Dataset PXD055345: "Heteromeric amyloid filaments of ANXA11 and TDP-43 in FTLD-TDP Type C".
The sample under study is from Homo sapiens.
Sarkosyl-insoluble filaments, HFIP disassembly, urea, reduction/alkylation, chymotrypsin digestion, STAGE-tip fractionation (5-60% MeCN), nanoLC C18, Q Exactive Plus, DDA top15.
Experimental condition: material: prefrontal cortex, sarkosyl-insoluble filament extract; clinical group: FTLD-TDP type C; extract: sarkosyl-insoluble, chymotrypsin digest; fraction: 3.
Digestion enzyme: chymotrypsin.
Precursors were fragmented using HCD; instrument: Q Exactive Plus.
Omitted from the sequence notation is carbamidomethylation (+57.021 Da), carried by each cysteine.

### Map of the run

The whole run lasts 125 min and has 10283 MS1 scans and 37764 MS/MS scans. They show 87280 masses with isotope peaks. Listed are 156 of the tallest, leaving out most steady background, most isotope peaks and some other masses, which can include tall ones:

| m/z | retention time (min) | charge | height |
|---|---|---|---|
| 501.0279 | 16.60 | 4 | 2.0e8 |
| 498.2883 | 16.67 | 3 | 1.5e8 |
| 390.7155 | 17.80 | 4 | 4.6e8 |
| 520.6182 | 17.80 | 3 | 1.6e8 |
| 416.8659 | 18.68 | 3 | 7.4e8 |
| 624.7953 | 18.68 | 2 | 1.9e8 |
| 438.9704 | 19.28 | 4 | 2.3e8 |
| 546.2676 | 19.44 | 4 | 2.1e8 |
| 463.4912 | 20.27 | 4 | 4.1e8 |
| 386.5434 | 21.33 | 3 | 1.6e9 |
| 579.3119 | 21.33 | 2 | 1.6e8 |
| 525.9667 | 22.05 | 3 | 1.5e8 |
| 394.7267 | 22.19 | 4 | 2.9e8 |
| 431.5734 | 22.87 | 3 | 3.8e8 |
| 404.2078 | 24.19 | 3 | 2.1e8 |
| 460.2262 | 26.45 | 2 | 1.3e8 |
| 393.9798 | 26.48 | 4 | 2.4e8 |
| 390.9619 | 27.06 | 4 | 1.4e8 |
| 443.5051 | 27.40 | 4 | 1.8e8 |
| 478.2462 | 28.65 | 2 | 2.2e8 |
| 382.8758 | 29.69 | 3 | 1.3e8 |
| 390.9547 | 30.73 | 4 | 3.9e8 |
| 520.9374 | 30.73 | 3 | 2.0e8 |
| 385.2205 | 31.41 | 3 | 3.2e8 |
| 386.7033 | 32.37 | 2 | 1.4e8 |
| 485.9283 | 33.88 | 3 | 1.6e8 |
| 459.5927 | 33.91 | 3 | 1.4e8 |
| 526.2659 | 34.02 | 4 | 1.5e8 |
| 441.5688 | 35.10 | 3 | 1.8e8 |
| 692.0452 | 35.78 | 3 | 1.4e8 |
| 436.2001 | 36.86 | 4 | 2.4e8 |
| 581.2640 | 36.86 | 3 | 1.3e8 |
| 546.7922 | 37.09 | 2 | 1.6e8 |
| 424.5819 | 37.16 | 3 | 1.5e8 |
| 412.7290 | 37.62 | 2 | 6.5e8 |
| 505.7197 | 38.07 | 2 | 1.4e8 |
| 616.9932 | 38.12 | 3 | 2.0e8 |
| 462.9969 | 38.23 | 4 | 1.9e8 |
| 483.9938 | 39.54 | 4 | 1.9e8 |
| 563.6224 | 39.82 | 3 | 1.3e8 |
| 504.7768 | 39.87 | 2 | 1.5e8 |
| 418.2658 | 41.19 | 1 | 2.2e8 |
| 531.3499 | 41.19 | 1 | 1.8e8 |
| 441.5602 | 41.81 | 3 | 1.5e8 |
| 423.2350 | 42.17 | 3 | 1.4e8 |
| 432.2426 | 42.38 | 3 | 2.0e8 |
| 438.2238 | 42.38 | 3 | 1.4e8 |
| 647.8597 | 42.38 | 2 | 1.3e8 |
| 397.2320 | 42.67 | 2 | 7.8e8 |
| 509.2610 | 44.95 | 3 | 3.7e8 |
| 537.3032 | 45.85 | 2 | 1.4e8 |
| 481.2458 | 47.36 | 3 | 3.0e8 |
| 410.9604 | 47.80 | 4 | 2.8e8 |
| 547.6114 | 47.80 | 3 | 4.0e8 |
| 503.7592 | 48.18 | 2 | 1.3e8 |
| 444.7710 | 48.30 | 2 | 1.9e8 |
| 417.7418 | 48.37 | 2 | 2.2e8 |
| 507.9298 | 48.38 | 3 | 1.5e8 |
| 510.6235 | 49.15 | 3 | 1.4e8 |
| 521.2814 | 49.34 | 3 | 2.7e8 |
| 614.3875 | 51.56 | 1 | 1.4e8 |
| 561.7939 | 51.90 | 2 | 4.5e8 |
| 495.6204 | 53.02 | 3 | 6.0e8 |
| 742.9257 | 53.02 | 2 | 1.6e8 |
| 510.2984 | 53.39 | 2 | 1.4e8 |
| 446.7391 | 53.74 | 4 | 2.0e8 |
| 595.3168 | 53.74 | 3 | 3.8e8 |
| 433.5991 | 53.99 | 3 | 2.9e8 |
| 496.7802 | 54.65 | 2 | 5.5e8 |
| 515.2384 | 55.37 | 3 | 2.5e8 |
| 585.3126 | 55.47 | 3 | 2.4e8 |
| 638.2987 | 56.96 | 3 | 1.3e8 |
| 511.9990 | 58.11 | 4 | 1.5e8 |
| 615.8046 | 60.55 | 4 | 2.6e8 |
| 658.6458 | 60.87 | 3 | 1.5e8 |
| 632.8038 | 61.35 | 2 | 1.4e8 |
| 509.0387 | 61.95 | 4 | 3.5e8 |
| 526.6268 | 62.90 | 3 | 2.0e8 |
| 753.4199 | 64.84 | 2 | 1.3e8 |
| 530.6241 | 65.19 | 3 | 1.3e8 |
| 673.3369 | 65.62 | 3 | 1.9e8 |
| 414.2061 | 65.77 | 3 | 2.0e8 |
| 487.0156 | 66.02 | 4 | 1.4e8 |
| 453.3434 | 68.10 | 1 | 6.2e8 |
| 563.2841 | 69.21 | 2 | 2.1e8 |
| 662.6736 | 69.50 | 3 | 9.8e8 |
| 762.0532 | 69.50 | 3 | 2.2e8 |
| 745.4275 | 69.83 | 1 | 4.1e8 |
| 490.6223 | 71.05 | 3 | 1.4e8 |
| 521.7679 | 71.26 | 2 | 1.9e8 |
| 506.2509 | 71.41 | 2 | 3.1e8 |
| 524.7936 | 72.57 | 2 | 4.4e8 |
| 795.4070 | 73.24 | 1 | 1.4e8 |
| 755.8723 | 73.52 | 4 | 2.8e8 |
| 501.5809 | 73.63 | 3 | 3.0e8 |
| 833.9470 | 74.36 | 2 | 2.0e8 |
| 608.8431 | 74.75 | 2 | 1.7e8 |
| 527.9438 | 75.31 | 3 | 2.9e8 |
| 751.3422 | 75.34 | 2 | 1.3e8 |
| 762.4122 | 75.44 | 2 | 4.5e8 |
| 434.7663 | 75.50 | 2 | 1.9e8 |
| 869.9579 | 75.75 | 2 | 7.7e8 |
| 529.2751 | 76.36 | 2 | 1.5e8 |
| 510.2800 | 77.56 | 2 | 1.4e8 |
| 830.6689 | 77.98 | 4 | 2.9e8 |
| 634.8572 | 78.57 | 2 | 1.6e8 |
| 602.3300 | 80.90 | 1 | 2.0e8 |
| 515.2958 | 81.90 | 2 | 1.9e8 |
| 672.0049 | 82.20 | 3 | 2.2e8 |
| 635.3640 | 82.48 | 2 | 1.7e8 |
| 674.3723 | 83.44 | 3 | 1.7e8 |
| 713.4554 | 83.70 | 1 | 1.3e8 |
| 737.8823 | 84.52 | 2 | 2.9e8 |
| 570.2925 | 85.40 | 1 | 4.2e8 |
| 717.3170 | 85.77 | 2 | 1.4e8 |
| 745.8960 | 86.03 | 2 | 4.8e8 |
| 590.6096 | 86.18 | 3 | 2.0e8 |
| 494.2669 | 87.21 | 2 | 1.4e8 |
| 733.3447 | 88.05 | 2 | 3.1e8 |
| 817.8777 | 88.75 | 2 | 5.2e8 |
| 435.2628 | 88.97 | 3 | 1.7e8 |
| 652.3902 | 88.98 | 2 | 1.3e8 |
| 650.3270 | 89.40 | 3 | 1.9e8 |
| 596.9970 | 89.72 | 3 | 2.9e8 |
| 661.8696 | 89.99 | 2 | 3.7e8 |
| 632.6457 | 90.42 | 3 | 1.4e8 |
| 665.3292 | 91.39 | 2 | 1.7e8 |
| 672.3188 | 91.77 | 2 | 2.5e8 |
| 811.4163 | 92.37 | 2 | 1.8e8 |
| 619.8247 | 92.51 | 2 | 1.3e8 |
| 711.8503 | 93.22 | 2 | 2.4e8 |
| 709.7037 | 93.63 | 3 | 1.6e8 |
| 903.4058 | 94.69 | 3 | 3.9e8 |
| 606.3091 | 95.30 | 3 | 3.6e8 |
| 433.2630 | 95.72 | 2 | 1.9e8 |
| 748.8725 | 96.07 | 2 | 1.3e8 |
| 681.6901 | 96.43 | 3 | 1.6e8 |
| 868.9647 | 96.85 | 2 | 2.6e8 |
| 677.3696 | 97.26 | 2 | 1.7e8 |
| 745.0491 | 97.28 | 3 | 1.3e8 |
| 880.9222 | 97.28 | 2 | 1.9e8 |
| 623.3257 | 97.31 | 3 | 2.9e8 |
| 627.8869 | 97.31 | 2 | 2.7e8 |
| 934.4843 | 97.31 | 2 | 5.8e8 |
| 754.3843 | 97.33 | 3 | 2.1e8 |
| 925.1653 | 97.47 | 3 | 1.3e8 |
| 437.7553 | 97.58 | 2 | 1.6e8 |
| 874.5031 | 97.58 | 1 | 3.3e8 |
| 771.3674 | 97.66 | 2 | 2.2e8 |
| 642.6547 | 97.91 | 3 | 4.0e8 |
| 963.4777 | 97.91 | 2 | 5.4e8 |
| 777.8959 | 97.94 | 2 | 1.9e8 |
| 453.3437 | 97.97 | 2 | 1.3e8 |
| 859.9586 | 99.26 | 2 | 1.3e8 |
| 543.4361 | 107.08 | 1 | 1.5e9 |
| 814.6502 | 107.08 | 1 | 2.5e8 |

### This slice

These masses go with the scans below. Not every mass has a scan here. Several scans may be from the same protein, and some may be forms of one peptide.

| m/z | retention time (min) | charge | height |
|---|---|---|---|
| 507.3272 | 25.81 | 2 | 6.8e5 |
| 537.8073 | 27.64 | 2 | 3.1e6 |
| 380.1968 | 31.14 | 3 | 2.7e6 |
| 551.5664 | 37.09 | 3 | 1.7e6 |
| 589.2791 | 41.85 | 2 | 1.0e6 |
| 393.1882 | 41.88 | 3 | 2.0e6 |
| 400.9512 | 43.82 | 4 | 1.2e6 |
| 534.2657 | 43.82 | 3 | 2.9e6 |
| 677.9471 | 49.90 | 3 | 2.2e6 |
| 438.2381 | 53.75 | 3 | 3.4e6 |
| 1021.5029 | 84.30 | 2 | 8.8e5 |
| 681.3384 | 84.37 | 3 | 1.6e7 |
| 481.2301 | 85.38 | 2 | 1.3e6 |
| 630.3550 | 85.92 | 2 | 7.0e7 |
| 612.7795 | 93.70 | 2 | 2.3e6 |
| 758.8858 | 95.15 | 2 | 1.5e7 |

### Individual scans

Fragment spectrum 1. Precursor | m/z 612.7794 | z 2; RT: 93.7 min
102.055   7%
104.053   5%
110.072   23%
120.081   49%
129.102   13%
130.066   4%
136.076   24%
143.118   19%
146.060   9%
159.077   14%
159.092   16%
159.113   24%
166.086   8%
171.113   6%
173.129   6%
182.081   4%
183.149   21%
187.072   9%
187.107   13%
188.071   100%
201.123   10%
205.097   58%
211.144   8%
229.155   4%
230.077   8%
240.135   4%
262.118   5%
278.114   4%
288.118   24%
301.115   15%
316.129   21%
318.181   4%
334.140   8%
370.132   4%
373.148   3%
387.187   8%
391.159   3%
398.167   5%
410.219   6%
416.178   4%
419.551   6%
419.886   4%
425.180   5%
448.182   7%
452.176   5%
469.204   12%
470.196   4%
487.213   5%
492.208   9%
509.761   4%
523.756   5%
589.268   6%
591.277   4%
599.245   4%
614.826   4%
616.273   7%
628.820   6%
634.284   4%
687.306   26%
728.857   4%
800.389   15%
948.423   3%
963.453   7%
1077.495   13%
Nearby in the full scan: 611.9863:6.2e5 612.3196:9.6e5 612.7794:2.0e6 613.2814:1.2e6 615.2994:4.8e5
Likeliest peptide: SVNDAFVTGEW 99%
Protein: Peroxiredoxin-5, mitochondrial (PRDX5, P30044)
Explained peaks: immonium E 102.055, immonium F 120.081, immonium W 159.092, a2 159.113, b2 187.107, y1 205.097, int TGE 288.118, int NDA 301.115, y2-H2O 316.129, int AFV 318.181, y2 334.140, y3-H2O 373.148, int VTGE 387.187, y3 391.159, b4-H2O 398.167, b4 416.178, int NDAF 448.182, b5-H2O 469.204, b5 487.213, y4 492.208, y5 591.277, b6-H2O 616.273, b6 634.284

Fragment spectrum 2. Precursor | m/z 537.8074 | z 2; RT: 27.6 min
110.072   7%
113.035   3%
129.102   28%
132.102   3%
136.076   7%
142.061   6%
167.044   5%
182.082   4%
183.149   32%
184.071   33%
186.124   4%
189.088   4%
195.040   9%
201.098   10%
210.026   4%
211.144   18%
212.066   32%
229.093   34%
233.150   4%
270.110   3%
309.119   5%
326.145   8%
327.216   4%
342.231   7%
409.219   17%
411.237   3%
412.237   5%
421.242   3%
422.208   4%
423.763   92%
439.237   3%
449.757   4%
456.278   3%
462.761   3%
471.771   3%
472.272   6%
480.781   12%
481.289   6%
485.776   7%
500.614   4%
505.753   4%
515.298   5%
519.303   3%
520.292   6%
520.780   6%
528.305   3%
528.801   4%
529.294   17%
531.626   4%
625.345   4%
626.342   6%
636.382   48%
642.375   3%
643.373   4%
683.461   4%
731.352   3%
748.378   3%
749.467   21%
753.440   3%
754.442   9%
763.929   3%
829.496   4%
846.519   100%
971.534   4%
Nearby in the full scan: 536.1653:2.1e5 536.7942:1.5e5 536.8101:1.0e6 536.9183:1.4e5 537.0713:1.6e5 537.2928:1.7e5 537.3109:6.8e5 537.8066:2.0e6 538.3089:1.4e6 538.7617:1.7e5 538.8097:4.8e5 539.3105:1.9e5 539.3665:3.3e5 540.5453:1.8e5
Likeliest peptide: NNPIVKARY 99%
Protein: DBIRD complex subunit ZNF326 (ZNF326, Q5BKZ1)
Explained peaks: immonium Y 136.076, y1 182.082, int PI-CO 183.149, a2 201.098, int PI 211.144, b2-NH3 212.066, b2 229.093, b3-NH3 309.119, b3 326.145, y3 409.219, b4-NH3 422.208, y7(2+) 423.763, y8-NH3(2+) 472.272, y8(2+) 480.781, y4-H2O 519.303, b5-H2O 520.292, p-H2O(2+) 528.801, p-NH3(2+) 529.294, y5 636.382, y6 749.467, y7-NH3 829.496, y7 846.519
Another precursor seems to contribute: RGLPGSGKSTL (2+), giving y1 132.102, y2 233.150, b3 327.216, b5 481.289, b7 625.345, b8 753.440

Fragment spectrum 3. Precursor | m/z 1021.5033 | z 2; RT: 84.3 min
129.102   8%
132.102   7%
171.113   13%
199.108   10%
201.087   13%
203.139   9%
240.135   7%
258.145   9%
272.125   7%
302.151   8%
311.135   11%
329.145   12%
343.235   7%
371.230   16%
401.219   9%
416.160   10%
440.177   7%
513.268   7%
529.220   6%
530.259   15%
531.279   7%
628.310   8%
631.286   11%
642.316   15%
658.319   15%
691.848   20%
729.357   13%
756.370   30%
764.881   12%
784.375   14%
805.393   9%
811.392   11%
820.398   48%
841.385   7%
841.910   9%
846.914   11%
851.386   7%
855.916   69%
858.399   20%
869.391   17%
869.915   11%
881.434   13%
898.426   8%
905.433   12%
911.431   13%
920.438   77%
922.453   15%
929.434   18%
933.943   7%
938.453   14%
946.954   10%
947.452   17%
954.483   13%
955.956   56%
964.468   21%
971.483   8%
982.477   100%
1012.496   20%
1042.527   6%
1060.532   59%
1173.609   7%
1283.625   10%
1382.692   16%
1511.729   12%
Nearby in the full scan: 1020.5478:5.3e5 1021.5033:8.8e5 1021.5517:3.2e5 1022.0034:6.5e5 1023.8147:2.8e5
Likeliest peptide: TPGCSKTHLPGFVEQAEAL 99%
Protein: Peroxiredoxin-5, mitochondrial (PRDX5, P30044)
Explained peaks: y1 132.102, a2 171.113, b2 199.108, int AE 201.087, y2 203.139, int AEA 272.125, int PGF 302.151, int EQA-H2O 311.135, int EQA 329.145, int PGFV 401.219, b4 416.160, y5-H2O 513.268, int PGFVE 530.259, y5 531.279, b6 631.286, b12(2+) 642.316, int PGFVEQ 658.319, b13(2+) 691.848, b14(2+) 756.370, b15-H2O(2+) 811.392, b15(2+) 820.398, b16-H2O(2+) 846.914, b8-H2O 851.386, b16(2+) 855.916, b8 869.391, b17-H2O(2+) 911.431, b17(2+) 920.438, y17(2+) 922.453, b18-H2O(2+) 946.954, b18-NH3(2+) 947.452, a9 954.483, b18(2+) 955.956, b9-H2O 964.468, b9 982.477, p-H2O(2+) 1012.496, y10-H2O 1042.527, y10 1060.532, y11 1173.609, b12 1283.625, b13 1382.692, b14 1511.729

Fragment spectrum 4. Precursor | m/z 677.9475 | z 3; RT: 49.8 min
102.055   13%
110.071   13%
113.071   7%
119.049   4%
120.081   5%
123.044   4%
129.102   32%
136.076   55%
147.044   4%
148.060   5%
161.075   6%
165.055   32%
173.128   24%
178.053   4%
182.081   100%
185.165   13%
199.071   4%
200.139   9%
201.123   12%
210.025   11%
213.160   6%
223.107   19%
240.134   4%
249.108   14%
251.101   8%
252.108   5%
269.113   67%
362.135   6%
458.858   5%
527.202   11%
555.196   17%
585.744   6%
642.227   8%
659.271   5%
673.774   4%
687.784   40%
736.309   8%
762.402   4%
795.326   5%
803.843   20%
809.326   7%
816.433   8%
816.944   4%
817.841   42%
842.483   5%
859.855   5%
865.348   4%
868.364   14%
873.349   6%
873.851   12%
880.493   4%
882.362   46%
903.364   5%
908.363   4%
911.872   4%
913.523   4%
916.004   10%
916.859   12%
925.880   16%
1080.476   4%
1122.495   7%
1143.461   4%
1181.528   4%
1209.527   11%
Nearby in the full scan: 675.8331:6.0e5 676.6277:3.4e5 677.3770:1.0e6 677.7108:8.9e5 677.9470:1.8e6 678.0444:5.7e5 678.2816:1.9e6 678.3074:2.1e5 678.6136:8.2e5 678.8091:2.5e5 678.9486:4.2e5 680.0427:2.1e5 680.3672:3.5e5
Likeliest peptide: GMDNHSGGGGGSRFGPYESY 90%
Protein: DBIRD complex subunit ZNF326 (ZNF326, Q5BKZ1)
Explained peaks: immonium E 102.055, immonium H 110.071, immonium F 120.081, immonium Y 136.076, a2 161.075, y1 182.081, y2-H2O 251.101, int NH 252.108, y2 269.113, a5 527.202, b5 555.196, b13(2+) 585.744, b6 642.227, b14(2+) 659.271, b15(2+) 687.784, b16(2+) 736.309, b17-NH3(2+) 809.326, b17(2+) 817.841, b18-H2O(2+) 873.349, b18-NH3(2+) 873.851, b18(2+) 882.362, b19(2+) 925.880

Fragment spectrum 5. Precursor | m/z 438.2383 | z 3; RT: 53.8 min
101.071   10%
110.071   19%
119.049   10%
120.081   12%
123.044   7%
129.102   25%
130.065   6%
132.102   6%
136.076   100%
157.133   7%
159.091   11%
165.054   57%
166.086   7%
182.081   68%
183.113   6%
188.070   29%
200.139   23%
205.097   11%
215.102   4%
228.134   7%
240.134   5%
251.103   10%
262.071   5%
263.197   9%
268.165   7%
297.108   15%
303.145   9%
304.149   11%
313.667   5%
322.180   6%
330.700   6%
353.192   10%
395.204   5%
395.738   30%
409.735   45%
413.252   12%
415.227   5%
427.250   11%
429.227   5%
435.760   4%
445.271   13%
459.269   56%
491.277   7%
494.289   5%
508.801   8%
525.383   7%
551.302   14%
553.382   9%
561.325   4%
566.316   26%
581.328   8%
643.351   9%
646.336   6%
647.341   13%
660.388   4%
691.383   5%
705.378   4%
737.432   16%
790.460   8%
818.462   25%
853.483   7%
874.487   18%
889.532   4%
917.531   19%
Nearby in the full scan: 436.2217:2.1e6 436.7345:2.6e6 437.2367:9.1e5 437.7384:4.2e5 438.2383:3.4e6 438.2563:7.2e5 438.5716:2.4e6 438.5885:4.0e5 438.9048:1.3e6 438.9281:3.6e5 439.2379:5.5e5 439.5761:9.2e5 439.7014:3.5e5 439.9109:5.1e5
Likeliest peptide: GSIHRPGIVVDY 99%
Protein: DBIRD complex subunit ZNF326 (ZNF326, Q5BKZ1)
Explained peaks: immonium H 110.071, immonium Y 136.076, y1 182.081, int VD 215.102, b3-H2O 240.134, int PGI 268.165, y2 297.108, b7(2+) 353.192, b4 395.204, b8(2+) 409.735, b9(2+) 459.269, b10(2+) 508.801, b5 551.302, b11(2+) 566.316, int PGIVVD 581.328, y6-H2O 647.341, b7 705.378, b8 818.462, a9 889.532, b9 917.531

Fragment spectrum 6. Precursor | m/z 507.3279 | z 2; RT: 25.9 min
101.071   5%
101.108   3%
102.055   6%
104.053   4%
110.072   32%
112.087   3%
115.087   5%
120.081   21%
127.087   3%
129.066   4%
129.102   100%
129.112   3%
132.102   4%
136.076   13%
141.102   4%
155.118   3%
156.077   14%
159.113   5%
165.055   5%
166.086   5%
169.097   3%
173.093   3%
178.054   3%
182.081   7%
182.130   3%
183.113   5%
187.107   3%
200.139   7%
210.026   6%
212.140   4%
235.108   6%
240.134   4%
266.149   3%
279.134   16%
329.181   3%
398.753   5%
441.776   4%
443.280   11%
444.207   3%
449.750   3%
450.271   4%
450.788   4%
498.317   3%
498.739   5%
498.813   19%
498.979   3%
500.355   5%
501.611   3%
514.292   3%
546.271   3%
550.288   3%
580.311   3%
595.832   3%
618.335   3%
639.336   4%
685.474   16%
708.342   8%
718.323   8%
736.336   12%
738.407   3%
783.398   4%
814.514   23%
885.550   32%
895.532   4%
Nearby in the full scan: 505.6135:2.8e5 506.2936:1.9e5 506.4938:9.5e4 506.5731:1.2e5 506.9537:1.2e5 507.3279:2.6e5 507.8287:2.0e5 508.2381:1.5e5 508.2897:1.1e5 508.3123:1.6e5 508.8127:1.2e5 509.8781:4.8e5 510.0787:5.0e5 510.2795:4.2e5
Likeliest peptide: KAEGKVRLL 99%
Protein: Peroxiredoxin-5, mitochondrial (PRDX5, P30044)
Explained peaks: a1 101.108, immonium E 102.055, immonium R-NH3 112.087, immonium R 129.112, y1 132.102, b2-H2O 182.130, b2-NH3 183.113, b2 200.139, b3 329.181, y7-H2O(2+) 398.753, b8(2+) 441.776, y8(2+) 443.280, p-H2O(2+) 498.317, p-NH3(2+) 498.813, y4 500.355, b5 514.292, y6 685.474, y7 814.514, y8 885.550

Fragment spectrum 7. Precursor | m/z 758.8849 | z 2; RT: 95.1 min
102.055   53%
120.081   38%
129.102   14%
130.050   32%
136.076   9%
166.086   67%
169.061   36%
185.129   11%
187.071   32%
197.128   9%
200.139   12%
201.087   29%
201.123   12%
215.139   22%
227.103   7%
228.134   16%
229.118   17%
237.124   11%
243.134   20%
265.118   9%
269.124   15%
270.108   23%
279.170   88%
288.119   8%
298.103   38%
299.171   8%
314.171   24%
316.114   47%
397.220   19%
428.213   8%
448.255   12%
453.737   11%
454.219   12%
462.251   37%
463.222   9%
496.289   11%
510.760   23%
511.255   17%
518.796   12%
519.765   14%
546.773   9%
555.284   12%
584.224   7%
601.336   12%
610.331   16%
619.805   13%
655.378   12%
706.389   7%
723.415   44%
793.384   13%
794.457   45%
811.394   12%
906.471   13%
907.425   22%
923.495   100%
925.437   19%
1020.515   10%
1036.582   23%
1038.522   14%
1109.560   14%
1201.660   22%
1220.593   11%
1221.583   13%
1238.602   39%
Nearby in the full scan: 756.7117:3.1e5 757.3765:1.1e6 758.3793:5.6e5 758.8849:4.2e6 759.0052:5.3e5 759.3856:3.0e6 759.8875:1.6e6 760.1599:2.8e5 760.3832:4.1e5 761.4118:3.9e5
Likeliest peptide: EGEPGNKVNLAELF 99%
Protein: Peroxiredoxin-5, mitochondrial (PRDX5, P30044)
Explained peaks: a1 102.055, immonium F 120.081, y1 166.086, b2-H2O 169.061, int LA 185.129, b2 187.071, int NL-CO 200.139, int AE 201.087, int EL-CO 215.139, int EP 227.103, int NL 228.134, int EL 243.134, int PGN 269.124, y2 279.170, a3 288.119, b3-H2O 298.103, int NLA 299.171, int LAE 314.171, b3 316.114, int PGNK 397.220, int NLAE 428.213, b9-H2O(2+) 454.219, b9(2+) 463.222, int PGNKV 496.289, b10-H2O(2+) 510.760, b10-NH3(2+) 511.255, b10(2+) 519.765, b11-NH3(2+) 546.773, b11(2+) 555.284, y11(2+) 601.336, int PGNKVN 610.331, b12(2+) 619.805, b8-H2O 793.384, b8 811.394, b9-H2O 907.425, b9 925.437, b10-H2O 1020.515, b10 1038.522, b11 1109.560, y11 1201.660, b12-H2O 1220.593, b12-NH3 1221.583, b12 1238.602

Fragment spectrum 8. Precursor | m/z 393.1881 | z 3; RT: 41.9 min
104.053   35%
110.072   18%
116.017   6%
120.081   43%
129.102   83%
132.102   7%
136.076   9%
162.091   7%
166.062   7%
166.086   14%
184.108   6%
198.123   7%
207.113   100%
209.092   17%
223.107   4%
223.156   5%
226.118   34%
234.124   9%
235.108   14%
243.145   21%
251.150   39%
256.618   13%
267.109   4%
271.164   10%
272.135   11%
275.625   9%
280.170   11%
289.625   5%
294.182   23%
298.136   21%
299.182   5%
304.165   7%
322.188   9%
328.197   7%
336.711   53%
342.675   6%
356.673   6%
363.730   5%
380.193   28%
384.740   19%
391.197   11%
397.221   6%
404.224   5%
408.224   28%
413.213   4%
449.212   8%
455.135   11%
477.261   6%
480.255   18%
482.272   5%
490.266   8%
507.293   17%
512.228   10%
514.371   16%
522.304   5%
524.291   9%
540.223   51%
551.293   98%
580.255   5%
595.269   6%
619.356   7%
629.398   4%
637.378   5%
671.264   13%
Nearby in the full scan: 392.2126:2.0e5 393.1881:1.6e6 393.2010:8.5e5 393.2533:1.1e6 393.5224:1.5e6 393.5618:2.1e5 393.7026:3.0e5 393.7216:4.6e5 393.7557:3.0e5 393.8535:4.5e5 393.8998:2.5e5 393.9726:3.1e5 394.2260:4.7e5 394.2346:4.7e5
Likeliest peptide: LHECMVNKF 99%
Protein: DBIRD complex subunit ZNF326 (ZNF326, Q5BKZ1)
Explained peaks: immonium M 104.053, immonium H 110.072, immonium F 120.081, y1 166.086, a2 223.156, b2 251.150, y2 294.182, b3 380.193, y3-NH3 391.197, y3 408.224, y4-NH3 490.266, y4 507.293, a4 512.228, b4 540.223, b5 671.264

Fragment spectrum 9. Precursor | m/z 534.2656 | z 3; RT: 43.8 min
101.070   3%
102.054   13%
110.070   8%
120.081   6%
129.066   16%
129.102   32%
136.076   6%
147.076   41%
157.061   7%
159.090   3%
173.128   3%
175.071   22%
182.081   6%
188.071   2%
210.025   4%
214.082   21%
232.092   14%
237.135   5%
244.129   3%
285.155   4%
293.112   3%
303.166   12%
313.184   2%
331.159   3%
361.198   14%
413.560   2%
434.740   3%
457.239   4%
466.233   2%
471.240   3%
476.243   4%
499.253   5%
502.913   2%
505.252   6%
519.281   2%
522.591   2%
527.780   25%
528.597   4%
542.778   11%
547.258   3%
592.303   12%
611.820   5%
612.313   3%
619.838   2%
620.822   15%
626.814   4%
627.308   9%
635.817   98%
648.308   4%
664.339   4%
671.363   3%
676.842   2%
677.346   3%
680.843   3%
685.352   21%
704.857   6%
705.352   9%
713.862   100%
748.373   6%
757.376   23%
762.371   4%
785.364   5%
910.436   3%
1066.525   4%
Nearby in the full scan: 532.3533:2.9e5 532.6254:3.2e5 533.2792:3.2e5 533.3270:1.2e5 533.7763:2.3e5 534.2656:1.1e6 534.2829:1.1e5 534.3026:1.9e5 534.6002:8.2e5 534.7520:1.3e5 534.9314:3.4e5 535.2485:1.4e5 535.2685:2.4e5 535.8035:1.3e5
Likeliest peptide: SSGVSEIRHTADRW 99%
Protein: Heat shock protein beta-1 (HSPB1, P04792)
Explained peaks: immonium E 102.054, immonium H 110.070, a2 147.076, b2-H2O 157.061, immonium W 159.090, b2 175.071, b3-H2O 214.082, b3 232.092, int SGV 244.129, a4 303.166, b4 331.159, y2 361.198, y11(3+) 457.239, y7(2+) 471.240, y12(3+) 476.243, y13(3+) 505.252, y8(2+) 527.780, y4 547.258, y9(2+) 592.303, y10-H2O(2+) 626.814, y10-NH3(2+) 627.308, y10(2+) 635.817, y5 648.308, y11-NH3(2+) 676.842, y11-NH3(2+) M+1 677.346, y11(2+) 685.352, y12-H2O(2+) 704.857, y12-NH3(2+) 705.352, y12(2+) 713.862, y13-H2O(2+) 748.373, y13(2+) 757.376, y6 785.364

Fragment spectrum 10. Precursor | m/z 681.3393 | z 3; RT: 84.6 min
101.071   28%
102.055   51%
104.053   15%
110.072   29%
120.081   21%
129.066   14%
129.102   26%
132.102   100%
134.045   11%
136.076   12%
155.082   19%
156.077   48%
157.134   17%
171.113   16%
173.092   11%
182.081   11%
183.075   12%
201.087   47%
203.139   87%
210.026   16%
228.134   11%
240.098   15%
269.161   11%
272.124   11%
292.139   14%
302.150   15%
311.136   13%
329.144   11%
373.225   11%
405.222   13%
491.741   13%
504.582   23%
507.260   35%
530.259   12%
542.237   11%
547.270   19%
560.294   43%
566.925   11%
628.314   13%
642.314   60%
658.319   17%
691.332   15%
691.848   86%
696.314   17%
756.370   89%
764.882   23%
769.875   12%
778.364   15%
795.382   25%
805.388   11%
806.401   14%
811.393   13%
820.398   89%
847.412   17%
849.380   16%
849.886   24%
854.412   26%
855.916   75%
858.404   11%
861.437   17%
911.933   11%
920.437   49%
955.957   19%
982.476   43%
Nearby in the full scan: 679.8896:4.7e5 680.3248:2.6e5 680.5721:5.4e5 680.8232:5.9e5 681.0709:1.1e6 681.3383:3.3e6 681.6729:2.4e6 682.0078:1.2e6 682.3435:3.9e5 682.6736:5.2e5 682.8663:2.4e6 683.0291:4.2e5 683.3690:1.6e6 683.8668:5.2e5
The same neutral mass as scan 3, at another charge and at about the same time. The peaks in common include that scan's b13(2+), b14(2+), b15(2+), b16(2+), b17(2+), b18(2+), y1 and y2.
Likeliest peptide: TPGCSKTHLPGFVEQAEAL 90%
Protein: Peroxiredoxin-5, mitochondrial (PRDX5, P30044)
Explained peaks: immonium Q 101.071, immonium E 102.055, immonium H 110.072, immonium F 120.081, y1 132.102, int PG 155.082, a2 171.113, int AE-CO 173.092, int AE-H2O 183.075, int AE 201.087, y2 203.139, a3 228.134, int AEA 272.124, int PGF 302.150, int EQA-H2O 311.136, int EQA 329.144, int HLPG 405.222, b9(2+) 491.741, int PGFVE 530.259, b12(2+) 642.314, int PGFVEQ 658.319, b13(2+) 691.848, b14(2+) 756.370, b15-H2O(2+) 811.393, b15(2+) 820.398, b16(2+) 855.916, b17-NH3(2+) 911.933, b17(2+) 920.437, b18(2+) 955.957, b9 982.476

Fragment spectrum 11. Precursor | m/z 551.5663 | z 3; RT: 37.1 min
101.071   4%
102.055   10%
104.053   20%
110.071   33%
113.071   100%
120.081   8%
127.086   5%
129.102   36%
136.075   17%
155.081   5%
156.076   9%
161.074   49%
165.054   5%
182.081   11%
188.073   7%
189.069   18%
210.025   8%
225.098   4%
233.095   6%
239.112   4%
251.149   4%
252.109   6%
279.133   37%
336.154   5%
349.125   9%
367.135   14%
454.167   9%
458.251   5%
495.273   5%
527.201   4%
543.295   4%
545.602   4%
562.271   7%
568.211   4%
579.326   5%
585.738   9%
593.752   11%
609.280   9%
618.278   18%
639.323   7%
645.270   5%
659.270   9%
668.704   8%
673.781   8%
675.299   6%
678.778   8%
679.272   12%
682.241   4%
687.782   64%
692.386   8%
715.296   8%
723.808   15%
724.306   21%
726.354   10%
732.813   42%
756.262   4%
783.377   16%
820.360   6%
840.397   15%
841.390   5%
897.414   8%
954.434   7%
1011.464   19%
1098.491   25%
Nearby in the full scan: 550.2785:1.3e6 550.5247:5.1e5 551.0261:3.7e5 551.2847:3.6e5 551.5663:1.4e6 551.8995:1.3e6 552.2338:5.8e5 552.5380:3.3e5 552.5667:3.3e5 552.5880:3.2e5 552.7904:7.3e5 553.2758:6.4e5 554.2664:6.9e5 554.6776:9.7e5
Against scan 4, the neutral mass is about 379.14 Da lighter. Shared peaks include that scan's b13(2+), b14(2+), b15(2+) and y1.
Likeliest peptide: GMDNHSGGGGGSRFGPY 99%
Protein: DBIRD complex subunit ZNF326 (ZNF326, Q5BKZ1)
Explained peaks: immonium M 104.053, immonium H 110.071, immonium F 120.081, int GP-CO 127.086, immonium Y 136.075, int GP 155.081, a2 161.074, y1 182.081, b2 189.069, int HS 225.098, int NH 252.109, y2 279.133, y3 336.154, int DNH 367.135, int DNHS 454.167, int RFGP 458.251, b13(2+) 585.738, y13-H2O(2+) 609.280, y13(2+) 618.278, y5 639.323, b14(2+) 659.270, y14(2+) 675.299, b15-H2O(2+) 678.778, b15-NH3(2+) 679.272, b15(2+) 687.782, y15-H2O(2+) 723.808, y15-NH3(2+) 724.306, y6 726.354, y15(2+) 732.813, b8 756.262, y7 783.377, y8 840.397, y9 897.414, y10 954.434, y11 1011.464, y12 1098.491

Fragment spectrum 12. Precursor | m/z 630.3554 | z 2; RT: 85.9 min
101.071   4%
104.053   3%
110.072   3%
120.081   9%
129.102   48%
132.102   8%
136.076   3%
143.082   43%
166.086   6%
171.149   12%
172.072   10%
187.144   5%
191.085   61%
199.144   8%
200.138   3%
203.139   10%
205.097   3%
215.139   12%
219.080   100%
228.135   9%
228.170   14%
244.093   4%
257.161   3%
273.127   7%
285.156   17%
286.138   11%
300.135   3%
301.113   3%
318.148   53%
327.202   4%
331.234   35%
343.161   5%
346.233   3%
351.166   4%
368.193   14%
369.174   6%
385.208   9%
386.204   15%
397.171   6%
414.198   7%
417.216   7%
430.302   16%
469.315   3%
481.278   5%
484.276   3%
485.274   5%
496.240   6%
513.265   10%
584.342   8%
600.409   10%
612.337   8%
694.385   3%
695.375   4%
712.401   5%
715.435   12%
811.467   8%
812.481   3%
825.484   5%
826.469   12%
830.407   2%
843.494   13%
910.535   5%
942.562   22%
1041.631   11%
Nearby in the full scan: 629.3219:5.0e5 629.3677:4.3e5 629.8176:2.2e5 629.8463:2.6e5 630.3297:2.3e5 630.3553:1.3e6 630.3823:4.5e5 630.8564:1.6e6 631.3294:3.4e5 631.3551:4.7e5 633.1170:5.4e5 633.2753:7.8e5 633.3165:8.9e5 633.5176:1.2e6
Likeliest peptide: SMVVQDGIVKAL 99%
Protein: Peroxiredoxin-5, mitochondrial (PRDX5, P30044)
Explained peaks: immonium Q 101.071, immonium M 104.053, y1 132.102, int VV-CO 171.149, a2 191.085, int VV 199.144, int KA 200.138, y2 203.139, b2 219.080, int VQ 228.135, int VK 228.170, int QD 244.093, int DGI 286.138, b3-H2O 300.135, int QDG 301.113, b3 318.148, int VVQ 327.202, y3 331.234, int VQD 343.161, int DGIV 385.208, int QDGI 414.198, b4 417.216, y4 430.302, y6 600.409, y7 715.435, y8-H2O 825.484, y8-NH3 826.469, b8 830.407, y8 843.494, y9 942.562, y10 1041.631

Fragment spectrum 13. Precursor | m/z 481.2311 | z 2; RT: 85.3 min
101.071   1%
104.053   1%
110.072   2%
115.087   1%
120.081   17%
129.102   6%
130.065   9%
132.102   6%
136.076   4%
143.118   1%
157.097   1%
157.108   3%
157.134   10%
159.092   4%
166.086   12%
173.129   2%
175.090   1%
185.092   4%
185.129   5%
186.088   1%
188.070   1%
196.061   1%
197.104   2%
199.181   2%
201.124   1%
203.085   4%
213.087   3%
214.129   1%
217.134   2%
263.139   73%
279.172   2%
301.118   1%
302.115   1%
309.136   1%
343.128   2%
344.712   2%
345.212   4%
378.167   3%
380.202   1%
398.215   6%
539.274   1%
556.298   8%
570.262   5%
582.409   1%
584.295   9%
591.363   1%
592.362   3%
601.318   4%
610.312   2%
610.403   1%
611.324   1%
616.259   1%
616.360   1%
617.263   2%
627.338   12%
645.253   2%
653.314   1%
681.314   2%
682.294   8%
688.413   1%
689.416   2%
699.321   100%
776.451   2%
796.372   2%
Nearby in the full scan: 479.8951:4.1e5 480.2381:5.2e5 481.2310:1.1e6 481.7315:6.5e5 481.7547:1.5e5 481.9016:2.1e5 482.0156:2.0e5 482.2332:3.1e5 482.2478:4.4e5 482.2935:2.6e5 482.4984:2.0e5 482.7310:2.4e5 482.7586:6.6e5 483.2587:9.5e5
Likeliest peptide: RGPSWDPF 99%
Protein: Heat shock protein beta-1 (HSPB1, P04792)
Explained peaks: immonium F 120.081, int PS-CO 157.097, immonium W 159.092, y1 166.086, int PS 185.092, b2-NH3 197.104, int DP 213.087, b2 214.129, y2 263.139, int WD 302.115, y3 378.167, b4-H2O 380.202, b4 398.215, a5 556.298, b5 584.295, b6-H2O 681.314, b6-NH3 682.294, b6 699.321, b7 796.372

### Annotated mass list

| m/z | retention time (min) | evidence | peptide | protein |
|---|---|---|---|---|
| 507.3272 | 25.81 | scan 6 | KAEGKVRLL | PRDX5 |
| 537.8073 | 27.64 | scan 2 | NNPIVKARY | ZNF326 |
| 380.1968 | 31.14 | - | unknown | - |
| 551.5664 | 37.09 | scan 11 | GMDNHSGGGGGSRFGPY | ZNF326 |
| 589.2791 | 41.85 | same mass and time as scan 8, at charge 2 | LHECMVNKF | ZNF326 |
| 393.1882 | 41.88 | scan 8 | LHECMVNKF | ZNF326 |
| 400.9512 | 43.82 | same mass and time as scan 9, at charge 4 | SSGVSEIRHTADRW | HSPB1 |
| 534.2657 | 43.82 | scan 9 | SSGVSEIRHTADRW | HSPB1 |
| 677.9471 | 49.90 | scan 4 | GMDNHSGGGGGSRFGPYESY | ZNF326 |
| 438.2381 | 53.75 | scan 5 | GSIHRPGIVVDY | ZNF326 |
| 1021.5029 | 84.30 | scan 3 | TPGCSKTHLPGFVEQAEAL | PRDX5 |
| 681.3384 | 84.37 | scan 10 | TPGCSKTHLPGFVEQAEAL | PRDX5 |
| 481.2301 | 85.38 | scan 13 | RGPSWDPF | HSPB1 |
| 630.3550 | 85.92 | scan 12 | SMVVQDGIVKAL | PRDX5 |
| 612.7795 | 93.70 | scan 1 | SVNDAFVTGEW | PRDX5 |
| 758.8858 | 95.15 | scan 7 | EGEPGNKVNLAELF | PRDX5 |

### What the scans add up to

- Scans 1, 3, 6, 7, 10 and 12: 5 peptides of Peroxiredoxin-5, mitochondrial (PRDX5, P30044). These scans cover residues 69-82, 97-115, 127-137, 142-150 and 182-193 of its 214 residues.
- Scans 2, 4, 5, 8 and 11: 5 peptides of DBIRD complex subunit ZNF326 (ZNF326, Q5BKZ1). These scans cover residues 58-77, 211-222, 357-365 and 454-462 of its 582 residues.
- Scans 9 and 13: 2 peptides of Heat shock protein beta-1 (HSPB1, P04792). These scans cover residues 12-19 and 82-95 of its 205 residues.